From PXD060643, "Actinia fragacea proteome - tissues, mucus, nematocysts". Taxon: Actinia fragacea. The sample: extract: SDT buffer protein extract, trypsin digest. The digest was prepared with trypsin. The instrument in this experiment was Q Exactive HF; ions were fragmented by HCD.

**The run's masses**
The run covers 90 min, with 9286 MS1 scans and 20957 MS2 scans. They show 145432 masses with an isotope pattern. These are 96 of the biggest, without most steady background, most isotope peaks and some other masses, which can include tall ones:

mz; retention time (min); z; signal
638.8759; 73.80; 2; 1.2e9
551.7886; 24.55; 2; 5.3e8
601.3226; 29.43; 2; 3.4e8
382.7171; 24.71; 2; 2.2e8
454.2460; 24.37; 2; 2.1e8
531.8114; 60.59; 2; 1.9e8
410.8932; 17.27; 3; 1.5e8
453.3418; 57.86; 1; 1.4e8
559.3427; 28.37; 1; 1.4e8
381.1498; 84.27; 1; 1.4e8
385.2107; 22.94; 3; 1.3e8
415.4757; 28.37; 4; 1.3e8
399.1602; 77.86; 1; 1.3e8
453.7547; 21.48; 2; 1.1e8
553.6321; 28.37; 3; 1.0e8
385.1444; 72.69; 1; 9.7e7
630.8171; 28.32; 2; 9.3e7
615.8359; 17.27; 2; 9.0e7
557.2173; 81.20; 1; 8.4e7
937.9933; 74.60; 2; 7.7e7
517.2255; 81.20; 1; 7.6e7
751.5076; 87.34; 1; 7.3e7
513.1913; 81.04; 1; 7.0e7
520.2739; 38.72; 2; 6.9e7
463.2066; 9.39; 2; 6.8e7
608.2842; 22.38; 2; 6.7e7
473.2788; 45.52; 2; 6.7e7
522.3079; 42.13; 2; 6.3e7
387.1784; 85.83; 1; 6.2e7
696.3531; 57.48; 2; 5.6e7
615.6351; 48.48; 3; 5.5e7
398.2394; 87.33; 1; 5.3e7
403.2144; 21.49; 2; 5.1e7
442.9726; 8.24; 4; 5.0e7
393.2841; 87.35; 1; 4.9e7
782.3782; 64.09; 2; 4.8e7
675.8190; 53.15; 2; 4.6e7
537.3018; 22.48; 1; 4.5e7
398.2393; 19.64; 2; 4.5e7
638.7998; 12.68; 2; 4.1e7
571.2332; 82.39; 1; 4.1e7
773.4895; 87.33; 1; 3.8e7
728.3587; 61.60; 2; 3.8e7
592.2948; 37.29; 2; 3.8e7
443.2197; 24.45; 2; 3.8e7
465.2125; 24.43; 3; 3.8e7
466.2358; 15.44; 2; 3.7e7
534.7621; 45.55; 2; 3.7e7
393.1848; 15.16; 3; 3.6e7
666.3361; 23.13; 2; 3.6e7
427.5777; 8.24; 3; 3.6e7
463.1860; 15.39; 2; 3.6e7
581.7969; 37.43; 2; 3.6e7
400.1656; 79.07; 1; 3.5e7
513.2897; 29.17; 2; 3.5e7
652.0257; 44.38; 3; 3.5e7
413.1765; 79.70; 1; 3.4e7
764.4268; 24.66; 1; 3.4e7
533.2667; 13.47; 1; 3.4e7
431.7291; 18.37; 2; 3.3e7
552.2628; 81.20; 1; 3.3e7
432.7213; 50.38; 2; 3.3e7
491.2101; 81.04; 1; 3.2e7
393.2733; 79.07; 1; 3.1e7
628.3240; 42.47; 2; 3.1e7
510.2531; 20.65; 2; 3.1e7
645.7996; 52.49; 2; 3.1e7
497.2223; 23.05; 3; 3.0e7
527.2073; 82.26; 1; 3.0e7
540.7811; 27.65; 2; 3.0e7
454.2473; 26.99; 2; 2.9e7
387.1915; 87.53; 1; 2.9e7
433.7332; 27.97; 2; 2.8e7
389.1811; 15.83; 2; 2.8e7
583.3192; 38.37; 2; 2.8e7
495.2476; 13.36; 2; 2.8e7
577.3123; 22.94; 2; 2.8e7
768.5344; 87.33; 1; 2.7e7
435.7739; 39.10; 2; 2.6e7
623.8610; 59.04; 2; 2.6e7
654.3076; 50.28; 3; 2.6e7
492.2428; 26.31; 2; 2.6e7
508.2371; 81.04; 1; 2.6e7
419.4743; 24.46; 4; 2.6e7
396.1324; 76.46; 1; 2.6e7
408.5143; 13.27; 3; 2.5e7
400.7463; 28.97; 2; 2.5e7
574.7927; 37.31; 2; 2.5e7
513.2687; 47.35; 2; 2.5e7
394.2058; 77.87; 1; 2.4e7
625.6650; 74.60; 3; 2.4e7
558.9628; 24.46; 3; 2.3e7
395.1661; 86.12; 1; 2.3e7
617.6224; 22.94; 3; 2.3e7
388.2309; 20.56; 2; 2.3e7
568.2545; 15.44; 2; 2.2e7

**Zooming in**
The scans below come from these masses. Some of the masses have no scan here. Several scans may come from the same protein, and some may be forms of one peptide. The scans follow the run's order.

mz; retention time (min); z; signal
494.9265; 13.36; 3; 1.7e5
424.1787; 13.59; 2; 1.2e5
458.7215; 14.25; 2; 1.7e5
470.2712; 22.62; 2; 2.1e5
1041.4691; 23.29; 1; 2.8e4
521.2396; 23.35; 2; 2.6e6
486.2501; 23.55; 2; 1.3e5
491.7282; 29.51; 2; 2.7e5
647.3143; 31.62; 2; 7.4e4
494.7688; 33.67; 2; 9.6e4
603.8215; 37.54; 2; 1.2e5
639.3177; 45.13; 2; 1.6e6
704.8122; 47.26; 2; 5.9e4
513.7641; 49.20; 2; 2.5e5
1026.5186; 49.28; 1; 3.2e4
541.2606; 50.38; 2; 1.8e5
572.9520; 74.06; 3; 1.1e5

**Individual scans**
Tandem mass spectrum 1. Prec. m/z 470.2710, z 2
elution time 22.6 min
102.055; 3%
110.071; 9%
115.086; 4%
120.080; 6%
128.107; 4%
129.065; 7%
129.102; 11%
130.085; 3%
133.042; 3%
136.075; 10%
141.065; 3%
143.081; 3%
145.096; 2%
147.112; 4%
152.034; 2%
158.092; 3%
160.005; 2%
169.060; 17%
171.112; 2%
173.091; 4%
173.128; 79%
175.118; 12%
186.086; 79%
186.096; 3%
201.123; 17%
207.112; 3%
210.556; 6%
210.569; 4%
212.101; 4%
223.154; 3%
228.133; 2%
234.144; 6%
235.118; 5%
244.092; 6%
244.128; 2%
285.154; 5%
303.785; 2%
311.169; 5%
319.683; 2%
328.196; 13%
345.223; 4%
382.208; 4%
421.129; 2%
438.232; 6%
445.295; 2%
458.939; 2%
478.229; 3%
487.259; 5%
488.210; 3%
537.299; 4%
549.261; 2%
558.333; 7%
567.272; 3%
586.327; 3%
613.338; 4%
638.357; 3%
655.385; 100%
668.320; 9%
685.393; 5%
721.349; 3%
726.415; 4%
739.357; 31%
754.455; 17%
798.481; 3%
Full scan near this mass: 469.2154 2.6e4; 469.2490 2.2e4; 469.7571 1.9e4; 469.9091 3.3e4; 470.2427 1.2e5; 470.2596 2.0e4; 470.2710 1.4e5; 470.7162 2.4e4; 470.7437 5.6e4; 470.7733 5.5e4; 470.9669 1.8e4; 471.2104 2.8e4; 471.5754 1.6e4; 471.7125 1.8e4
Top hit: GQVPNVAVR [99%]
From: Deleted in malignant brain tumors 1 protein-like isoform X1 (LOC116300431, A0A6P8IAJ2, Actinia tenebrosa)
Marked peaks:
ion	m/z
a2	158.092
b2-NH3	169.060
int VA	171.112
y1	175.118
b2	186.086
int PN	212.101
int QV	228.133
b3	285.154
int VPN	311.169
y6-NH3++	319.683
y6++	328.196
y3	345.223
b4	382.208
y5	558.333
y6-NH3	638.357
y6	655.385
y7	754.455

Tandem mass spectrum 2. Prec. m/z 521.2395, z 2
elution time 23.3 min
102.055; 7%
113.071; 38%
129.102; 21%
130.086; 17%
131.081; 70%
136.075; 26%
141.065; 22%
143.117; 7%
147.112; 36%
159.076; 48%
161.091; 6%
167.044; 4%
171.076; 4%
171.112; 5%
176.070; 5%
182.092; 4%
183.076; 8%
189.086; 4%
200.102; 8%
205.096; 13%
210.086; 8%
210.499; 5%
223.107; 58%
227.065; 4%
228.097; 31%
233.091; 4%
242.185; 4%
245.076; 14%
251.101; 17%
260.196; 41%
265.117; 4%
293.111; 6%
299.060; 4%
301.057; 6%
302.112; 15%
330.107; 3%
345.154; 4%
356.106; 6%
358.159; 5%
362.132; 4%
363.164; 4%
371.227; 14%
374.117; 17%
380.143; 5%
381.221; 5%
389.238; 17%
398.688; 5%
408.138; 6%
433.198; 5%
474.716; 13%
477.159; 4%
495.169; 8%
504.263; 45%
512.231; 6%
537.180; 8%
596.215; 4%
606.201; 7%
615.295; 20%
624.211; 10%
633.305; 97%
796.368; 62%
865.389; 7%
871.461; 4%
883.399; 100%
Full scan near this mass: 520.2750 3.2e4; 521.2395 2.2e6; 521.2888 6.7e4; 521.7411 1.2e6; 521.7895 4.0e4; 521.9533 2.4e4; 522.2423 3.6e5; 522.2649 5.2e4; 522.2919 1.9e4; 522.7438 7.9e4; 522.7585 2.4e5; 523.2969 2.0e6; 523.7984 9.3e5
Top hit: GTSYEDELK [99%]
From: Calmodulin-like (LOC116305663, A0A6P8IVY9, Actinia tenebrosa)
Marked peaks:
ion	m/z
immonium E	102.055
y1-H2O	129.102
y1-NH3	130.086
a2	131.081
immonium Y	136.075
b2-H2O	141.065
y1	147.112
b2	159.076
int TS-CO	161.091
int TS-H2O	171.076
int TS	189.086
int SY-CO	223.107
int ED-H2O	227.065
b3-H2O	228.097
int SY-H2O	233.091
y2-H2O	242.185
int ED	245.076
int SY	251.101
y2	260.196
int YE-CO	265.117
int YE	293.111
int EDE-H2O	356.106
int DEL	358.159
int SYE-H2O	362.132
y3-H2O	371.227
int EDE	374.117
int SYE	380.143
y3	389.238
y6++	398.688
int YED	408.138
y7-H2O++	433.198
int SYED	495.169
y4	504.263
prec-H2O++	512.231
int YEDE	537.180
y5-H2O	615.295
y5	633.305
y6	796.368
y7-H2O	865.389
y7	883.399

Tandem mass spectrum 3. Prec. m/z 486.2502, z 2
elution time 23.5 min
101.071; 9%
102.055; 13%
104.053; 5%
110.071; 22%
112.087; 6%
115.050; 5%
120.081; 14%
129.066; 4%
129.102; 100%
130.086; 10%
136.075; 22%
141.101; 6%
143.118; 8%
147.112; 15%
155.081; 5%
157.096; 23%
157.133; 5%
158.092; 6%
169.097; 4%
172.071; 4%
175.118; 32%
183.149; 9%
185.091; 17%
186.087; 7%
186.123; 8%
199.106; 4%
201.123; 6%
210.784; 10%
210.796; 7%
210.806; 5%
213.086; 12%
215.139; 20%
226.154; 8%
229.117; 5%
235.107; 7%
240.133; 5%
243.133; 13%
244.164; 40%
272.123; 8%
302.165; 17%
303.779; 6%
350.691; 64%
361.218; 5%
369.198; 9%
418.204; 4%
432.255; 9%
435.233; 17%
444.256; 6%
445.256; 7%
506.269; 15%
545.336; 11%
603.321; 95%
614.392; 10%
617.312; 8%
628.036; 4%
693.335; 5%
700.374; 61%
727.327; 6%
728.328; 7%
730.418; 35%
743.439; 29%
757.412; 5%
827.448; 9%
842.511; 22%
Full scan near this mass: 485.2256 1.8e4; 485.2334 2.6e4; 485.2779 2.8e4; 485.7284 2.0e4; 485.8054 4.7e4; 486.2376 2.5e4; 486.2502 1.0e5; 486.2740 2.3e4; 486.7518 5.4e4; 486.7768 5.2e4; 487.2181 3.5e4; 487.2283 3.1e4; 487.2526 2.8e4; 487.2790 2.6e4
Top hit: GVDPPAPYR [99%]
From: Myb-like protein X (LOC116293919, A0A6P8HNM3, Actinia tenebrosa)
Marked peaks:
ion	m/z
immonium R-NH3	112.087
a2	129.102
immonium Y	136.075
int PA-CO	141.101
b2	157.096
y1-NH3	158.092
int PA	169.097
y1	175.118
int DP-CO	185.091
int DP	213.086
b3	272.123
y5++	302.165
y6++	350.691
y3-NH3	418.204
y3	435.233
y4	506.269
y5	603.321
y6	700.374

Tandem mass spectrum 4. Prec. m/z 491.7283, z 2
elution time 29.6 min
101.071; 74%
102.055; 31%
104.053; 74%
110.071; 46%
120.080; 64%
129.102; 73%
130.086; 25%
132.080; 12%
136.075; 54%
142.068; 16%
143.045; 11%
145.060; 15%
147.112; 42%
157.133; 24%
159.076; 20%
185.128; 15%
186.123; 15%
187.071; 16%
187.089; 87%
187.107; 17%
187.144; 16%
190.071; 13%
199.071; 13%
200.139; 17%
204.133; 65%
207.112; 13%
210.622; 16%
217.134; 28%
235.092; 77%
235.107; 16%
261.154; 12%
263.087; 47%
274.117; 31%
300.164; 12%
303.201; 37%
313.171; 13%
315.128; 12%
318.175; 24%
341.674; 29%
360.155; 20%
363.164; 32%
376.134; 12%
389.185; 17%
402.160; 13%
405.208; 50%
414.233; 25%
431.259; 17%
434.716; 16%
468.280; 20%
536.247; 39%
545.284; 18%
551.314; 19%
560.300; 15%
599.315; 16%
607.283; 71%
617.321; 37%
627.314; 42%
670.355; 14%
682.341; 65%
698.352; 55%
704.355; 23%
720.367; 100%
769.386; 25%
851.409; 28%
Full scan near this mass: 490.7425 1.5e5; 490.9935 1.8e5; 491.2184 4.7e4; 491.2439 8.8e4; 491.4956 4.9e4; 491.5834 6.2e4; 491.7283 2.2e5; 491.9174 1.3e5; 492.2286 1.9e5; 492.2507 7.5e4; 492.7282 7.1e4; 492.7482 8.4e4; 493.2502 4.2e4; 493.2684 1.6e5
Top hit: MMLAMSGGGK [99%]
From: Calmodulin-like (LOC116305663, A0A6P8IVY9, Actinia tenebrosa)
Marked peaks:
ion	m/z
immonium M	104.053
y1-H2O	129.102
y1-NH3	130.086
y1	147.112
y2-H2O	186.123
y2-NH3	187.107
y2	204.133
a2	235.092
y3	261.154
b2	263.087
y4-H2O	300.164
y4	318.175
y5	405.208
y6	536.247
y7	607.283
y8	720.367
y9	851.409

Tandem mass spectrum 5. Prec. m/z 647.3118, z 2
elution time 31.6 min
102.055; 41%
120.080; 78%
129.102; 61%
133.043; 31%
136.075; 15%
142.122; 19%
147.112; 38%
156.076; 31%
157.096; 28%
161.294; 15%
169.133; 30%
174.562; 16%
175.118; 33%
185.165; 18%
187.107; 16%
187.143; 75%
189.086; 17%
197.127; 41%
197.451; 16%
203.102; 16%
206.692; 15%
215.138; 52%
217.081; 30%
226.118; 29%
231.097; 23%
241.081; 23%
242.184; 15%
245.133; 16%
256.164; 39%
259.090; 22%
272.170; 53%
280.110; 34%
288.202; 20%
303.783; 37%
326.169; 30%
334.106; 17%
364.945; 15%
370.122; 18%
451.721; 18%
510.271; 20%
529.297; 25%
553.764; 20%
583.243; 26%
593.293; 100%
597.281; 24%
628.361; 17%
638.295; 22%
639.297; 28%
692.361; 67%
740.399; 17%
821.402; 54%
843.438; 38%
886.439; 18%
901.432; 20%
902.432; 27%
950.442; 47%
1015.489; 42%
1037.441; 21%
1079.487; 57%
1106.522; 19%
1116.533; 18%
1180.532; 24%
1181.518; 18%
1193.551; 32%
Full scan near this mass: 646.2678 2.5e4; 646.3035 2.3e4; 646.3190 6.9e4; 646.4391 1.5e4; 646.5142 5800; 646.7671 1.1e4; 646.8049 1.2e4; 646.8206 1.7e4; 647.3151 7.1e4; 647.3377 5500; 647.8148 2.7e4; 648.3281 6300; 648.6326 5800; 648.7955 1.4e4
Top hit: LTEEEVGEM[Oxidation]IK [99%]
From: Calmodulin-like (LOC116305663, A0A6P8IVY9, Actinia tenebrosa)
Marked peaks:
ion	m/z
immonium E	102.055
y1-H2O	129.102
y1	147.112
a2	187.143
b2-H2O	197.127
b2	215.138
y2-H2O	242.184
b3-H2O	326.169
int GEM[Oxidation]	334.106
y5-CH4SO	529.297
y5	593.293
y6-CH4SO	628.361
y6	692.361
y7	821.402
y8	950.442
y9-CH4SO	1015.489
y9	1079.487
y10-CH4SO	1116.533
y10	1180.532

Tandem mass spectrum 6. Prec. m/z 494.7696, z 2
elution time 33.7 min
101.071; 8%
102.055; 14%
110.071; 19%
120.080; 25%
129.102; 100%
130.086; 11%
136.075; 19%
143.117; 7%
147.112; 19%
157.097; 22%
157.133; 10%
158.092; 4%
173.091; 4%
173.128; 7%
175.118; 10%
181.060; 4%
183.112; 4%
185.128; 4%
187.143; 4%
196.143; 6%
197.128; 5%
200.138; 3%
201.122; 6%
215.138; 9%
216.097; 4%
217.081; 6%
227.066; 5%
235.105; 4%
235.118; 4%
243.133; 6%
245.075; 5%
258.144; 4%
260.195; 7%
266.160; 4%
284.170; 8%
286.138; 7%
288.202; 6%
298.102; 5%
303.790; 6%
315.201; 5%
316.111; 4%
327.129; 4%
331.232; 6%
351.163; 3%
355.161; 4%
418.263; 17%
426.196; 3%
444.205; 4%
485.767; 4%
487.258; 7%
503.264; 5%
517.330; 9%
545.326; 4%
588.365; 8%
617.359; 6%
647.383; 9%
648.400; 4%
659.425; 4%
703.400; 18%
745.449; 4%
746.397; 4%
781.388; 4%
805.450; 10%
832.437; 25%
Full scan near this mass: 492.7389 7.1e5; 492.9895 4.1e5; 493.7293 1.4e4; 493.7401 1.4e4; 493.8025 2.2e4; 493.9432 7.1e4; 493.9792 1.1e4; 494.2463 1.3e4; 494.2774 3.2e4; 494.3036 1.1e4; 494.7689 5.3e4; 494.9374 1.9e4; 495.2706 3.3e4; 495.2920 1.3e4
Top hit: GVEDAVSAIK [99%]
From: Myb-like protein X (LOC116293919, A0A6P8HNM3, Actinia tenebrosa)
Marked peaks:
ion	m/z
immonium E	102.055
a2	129.102
y1-NH3	130.086
y1	147.112
b2	157.097
int AI-CO	157.133
int AI	185.128
int ED-CO	217.081
int ED-H2O	227.066
int ED	245.075
a3	258.144
y2	260.195
b3	286.138
int EDA-H2O	298.102
int EDA	316.111
y3	331.232
y4	418.263
prec-H2O++	485.767
y5	517.330
y6	588.365
y7	703.400
y8	832.437

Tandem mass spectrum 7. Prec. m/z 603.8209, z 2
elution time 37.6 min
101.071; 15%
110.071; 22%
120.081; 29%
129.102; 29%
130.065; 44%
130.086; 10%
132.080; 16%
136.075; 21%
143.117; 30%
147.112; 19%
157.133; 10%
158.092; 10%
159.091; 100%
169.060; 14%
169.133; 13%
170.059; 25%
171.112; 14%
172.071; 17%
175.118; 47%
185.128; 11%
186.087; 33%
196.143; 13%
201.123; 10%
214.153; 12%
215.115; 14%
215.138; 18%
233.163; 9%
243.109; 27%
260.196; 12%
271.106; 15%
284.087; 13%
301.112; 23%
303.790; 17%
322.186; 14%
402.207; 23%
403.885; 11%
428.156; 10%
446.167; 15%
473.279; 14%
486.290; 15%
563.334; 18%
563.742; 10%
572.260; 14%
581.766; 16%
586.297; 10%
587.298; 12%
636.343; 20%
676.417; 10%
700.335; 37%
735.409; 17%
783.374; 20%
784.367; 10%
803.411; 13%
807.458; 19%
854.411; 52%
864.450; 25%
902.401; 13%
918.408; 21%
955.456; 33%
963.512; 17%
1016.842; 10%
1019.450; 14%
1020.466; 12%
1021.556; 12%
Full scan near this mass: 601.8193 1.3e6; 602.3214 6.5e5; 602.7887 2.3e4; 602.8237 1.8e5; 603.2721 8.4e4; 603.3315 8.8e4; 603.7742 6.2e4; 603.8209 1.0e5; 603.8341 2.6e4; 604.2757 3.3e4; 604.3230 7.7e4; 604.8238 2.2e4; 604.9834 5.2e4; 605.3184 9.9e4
Top hit: NGAVEVYGLAGR with an M+1 precursor [90%]
From: Myb-like protein X (LOC116293919, A0A6P8HNM3, Actinia tenebrosa)
Marked peaks:
ion	m/z
immonium Y	136.075
y1-NH3	158.092
b2	172.071
y1	175.118
a3	215.115
b3	243.109
y5	473.279
y6	636.343
y7	735.409
y8	864.450
y9	963.512

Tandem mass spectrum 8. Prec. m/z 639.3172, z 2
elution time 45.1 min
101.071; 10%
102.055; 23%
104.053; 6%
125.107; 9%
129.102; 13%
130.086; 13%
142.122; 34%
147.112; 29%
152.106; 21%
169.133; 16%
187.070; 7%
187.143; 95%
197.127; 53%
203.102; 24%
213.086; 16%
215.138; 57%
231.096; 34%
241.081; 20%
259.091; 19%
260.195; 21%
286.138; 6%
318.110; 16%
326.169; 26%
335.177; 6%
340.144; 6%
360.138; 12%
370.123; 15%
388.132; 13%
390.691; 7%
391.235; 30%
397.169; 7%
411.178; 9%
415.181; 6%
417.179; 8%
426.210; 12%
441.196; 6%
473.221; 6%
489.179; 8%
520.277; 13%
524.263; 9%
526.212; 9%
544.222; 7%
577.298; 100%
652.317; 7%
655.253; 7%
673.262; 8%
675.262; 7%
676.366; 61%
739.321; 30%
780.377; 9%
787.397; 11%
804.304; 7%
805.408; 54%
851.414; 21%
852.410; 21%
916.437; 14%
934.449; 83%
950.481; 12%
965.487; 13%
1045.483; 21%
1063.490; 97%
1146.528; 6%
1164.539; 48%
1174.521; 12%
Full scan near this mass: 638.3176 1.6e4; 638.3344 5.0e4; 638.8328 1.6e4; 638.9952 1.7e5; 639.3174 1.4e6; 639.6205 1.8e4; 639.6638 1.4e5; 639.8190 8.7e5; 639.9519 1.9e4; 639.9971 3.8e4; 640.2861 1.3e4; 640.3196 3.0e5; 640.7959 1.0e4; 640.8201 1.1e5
Relative to scan 5, this peptide measures about 15.99 Da lighter. Recurring here: scan 5's b2 and y1. Shifted by that mass: scan 5's y5 to 577.298, y6 to 676.366, y7 to 805.408, y8 to 934.449, y9 to 1063.490.
Top hit: LTEEEVGEMIK [99%]
From: Calmodulin-like (LOC116305663, A0A6P8IVY9, Actinia tenebrosa)
Marked peaks:
ion	m/z
immonium E	102.055
immonium M	104.053
y1-H2O	129.102
y1-NH3	130.086
y1	147.112
int GE	187.070
a2	187.143
b2-H2O	197.127
int TE-CO	203.102
int TE-H2O	213.086
b2	215.138
int TE	231.096
int EE-H2O	241.081
int EE	259.091
y2	260.195
int EVG	286.138
int GEM	318.110
b3-H2O	326.169
int TEE	360.138
int EEE-H2O	370.123
int EEE	388.132
y3	391.235
int EEVG	415.181
int VGEM	417.179
b4	473.221
int TEEE	489.179
y4	520.277
y5	577.298
y6	676.366
y7-H2O	787.397
y7	805.408
y8-H2O	916.437
y8	934.449
y9-H2O	1045.483
y9	1063.490
y10-H2O	1146.528
y10	1164.539

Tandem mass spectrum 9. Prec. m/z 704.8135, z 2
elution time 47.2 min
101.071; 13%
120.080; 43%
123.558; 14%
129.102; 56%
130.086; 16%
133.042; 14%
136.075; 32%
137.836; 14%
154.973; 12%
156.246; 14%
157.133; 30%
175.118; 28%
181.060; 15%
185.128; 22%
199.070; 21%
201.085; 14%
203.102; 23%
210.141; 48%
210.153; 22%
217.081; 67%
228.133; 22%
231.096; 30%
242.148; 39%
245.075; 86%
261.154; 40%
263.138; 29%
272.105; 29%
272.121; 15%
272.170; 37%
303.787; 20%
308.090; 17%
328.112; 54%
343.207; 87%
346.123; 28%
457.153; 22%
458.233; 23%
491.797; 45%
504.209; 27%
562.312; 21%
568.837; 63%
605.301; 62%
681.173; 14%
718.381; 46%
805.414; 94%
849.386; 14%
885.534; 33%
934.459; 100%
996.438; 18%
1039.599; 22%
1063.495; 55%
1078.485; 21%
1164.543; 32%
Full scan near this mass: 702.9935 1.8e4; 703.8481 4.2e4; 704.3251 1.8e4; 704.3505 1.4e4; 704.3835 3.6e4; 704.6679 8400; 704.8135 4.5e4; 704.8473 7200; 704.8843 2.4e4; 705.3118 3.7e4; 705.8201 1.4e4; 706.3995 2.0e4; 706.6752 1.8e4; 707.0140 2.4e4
Top hit: DETEESLFDAPR [99%]
From: Uncharacterized protein LOC116292753 (LOC116292753, A0A6P8HTF3, Actinia tenebrosa)
Marked peaks:
ion	m/z
immonium F	120.080
y1	175.118
int ET-CO	203.102
a2	217.081
int ET	231.096
b2	245.075
y2	272.170
b3-H2O	328.112
y3	343.207
b3	346.123
b4-H2O	457.153
y4	458.233
y5	605.301
y6	718.381
y7	805.414
y8	934.459
y9	1063.495
y10	1164.543

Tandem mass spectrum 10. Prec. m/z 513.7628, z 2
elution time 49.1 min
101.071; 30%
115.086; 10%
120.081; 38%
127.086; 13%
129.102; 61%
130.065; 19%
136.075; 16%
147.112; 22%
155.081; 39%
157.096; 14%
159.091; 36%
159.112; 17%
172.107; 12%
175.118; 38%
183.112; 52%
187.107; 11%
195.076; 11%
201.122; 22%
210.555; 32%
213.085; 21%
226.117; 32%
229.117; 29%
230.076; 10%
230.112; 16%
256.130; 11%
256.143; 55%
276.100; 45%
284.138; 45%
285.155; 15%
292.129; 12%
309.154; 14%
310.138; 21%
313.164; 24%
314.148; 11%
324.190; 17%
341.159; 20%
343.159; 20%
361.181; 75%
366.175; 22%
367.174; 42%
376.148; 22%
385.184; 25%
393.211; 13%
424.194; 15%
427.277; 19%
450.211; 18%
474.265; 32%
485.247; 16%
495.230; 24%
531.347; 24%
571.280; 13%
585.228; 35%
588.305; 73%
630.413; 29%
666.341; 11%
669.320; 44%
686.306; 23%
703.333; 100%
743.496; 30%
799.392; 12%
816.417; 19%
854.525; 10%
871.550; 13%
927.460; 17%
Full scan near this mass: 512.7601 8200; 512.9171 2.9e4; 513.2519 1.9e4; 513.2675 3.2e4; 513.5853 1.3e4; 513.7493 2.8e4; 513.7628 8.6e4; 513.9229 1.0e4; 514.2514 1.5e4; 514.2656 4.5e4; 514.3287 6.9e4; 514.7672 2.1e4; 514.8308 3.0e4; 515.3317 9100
Top hit: [Gln->pyro-Glu]-QVLDNLGER [99%]
From: Calmodulin-like (LOC116305663, A0A6P8IVY9, Actinia tenebrosa)
Marked peaks:
ion	m/z
immonium Q	101.071
y1	175.118
a2	183.112
b3	324.190
int LDN	343.159
y3	361.181
y4	474.265
y5-NH3	571.280
y5	588.305
b6	666.341
y6-NH3	686.306
y6	703.333
y7-NH3	799.392
y7	816.417
Looks chimeric with: GVQIVSLAIK, 2+, precursor 514.33. Ions: y1 147.112, b2 157.096, b3 285.155, y5 531.347, y6 630.413, y7 743.496

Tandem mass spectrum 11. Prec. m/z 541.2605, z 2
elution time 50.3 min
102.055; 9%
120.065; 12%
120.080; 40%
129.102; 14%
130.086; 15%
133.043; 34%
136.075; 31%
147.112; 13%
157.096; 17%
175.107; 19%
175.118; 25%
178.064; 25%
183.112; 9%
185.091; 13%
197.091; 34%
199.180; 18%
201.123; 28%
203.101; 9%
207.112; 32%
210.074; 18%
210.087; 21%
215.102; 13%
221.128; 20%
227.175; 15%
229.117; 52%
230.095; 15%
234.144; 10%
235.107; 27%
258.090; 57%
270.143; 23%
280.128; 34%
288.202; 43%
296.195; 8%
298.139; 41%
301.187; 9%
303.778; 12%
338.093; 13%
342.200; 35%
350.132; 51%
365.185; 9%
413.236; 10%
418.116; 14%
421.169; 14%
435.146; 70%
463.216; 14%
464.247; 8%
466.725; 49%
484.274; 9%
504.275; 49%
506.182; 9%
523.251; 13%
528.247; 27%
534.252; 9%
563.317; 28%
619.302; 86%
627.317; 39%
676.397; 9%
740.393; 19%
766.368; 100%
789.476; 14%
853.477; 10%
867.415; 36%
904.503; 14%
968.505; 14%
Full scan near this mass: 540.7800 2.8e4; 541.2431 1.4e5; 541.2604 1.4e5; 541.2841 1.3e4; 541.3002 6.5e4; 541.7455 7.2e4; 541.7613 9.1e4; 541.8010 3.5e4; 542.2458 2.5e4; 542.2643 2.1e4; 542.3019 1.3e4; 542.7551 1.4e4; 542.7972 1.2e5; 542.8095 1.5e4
Top hit: [Acetyl]-ATTFDSELR [99%]
From: Prefoldin subunit 1-like (LOC116288564, A0A6P8H4F3, Actinia tenebrosa)
Marked peaks:
ion	m/z
immonium E	102.055
immonium F	120.080
y1	175.118
b2-H2O	197.091
b2	215.102
y2	288.202
b3-H2O	298.139
int FDS	350.132
b4	463.216
y4	504.275
y5	619.302
y6	766.368
y7	867.415

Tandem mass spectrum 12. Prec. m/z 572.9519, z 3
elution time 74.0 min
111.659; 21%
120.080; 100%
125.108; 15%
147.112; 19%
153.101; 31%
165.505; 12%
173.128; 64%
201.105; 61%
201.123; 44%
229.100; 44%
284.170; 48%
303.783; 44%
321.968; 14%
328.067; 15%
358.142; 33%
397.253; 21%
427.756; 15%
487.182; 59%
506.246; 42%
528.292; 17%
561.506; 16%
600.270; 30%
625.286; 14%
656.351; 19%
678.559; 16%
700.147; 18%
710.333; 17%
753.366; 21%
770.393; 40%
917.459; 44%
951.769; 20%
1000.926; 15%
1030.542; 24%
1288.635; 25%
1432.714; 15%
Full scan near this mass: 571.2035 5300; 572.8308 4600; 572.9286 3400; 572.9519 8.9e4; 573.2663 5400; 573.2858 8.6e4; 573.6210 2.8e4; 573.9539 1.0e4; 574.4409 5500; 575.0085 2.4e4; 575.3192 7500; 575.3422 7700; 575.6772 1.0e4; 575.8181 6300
Top hit: ISPMEELFNQMLHK [99%]
From: Uncharacterized protein LOC116290055 (LOC116290055, A0A6P8HJX8, Actinia tenebrosa)
Marked peaks:
ion	m/z
immonium F	120.080
y1	147.112
a2	173.128
int PM-CO	201.105
b2	201.123
int PM	229.100
y2	284.170
int PME	358.142
y3	397.253
int PMEE	487.182
y12+++	506.246
y4	528.292
int PMEEL	600.270
y5	656.351
y11++	710.333
y6-NH3	753.366
y6	770.393
y7	917.459
y8	1030.542
y10	1288.635

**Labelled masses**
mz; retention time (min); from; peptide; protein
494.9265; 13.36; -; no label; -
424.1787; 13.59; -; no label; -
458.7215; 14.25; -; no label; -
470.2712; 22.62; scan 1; GQVPNVAVR; Deleted in malignant brain tumors 1 protein-like isoform X1 (A0A6P8IAJ2)
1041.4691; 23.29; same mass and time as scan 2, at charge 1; GTSYEDELK; Calmodulin-like (A0A6P8IVY9)
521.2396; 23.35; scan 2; GTSYEDELK; Calmodulin-like (A0A6P8IVY9)
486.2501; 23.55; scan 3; GVDPPAPYR; Myb-like protein X (A0A6P8HNM3)
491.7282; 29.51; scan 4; MMLAMSGGGK; Calmodulin-like (A0A6P8IVY9)
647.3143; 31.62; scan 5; LTEEEVGEM[Oxidation]IK; Calmodulin-like (A0A6P8IVY9)
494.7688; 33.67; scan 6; GVEDAVSAIK; Myb-like protein X (A0A6P8HNM3)
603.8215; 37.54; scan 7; NGAVEVYGLAGR with an M+1 precursor; Myb-like protein X (A0A6P8HNM3)
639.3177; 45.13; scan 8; LTEEEVGEMIK; Calmodulin-like (A0A6P8IVY9)
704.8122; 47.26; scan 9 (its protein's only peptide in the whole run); DETEESLFDAPR; Uncharacterized protein LOC116292753 (A0A6P8HTF3) (rests on one peptide)
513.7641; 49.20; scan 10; [Gln->pyro-Glu]-QVLDNLGER; Calmodulin-like (A0A6P8IVY9)
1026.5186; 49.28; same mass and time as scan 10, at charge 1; [Gln->pyro-Glu]-QVLDNLGER; Calmodulin-like (A0A6P8IVY9)
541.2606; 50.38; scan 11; [Acetyl]-ATTFDSELR; Prefoldin subunit 1-like (A0A6P8H4F3)
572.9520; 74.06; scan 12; ISPMEELFNQMLHK; Uncharacterized protein LOC116290055 (A0A6P8HJX8)

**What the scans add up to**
- Scans 2, 4, 5, 8 and 10: 4 peptides of Calmodulin-like (LOC116305663, A0A6P8IVY9, Actinia tenebrosa). These scans cover residues 79-87, 108-127 and 145-154 of its 154 residues.
- Scans 3, 6 and 7: 3 peptides of Myb-like protein X (LOC116293919, A0A6P8HNM3, Actinia tenebrosa). These scans cover residues 119-130, 134-143 and 411-419 of its 577 residues.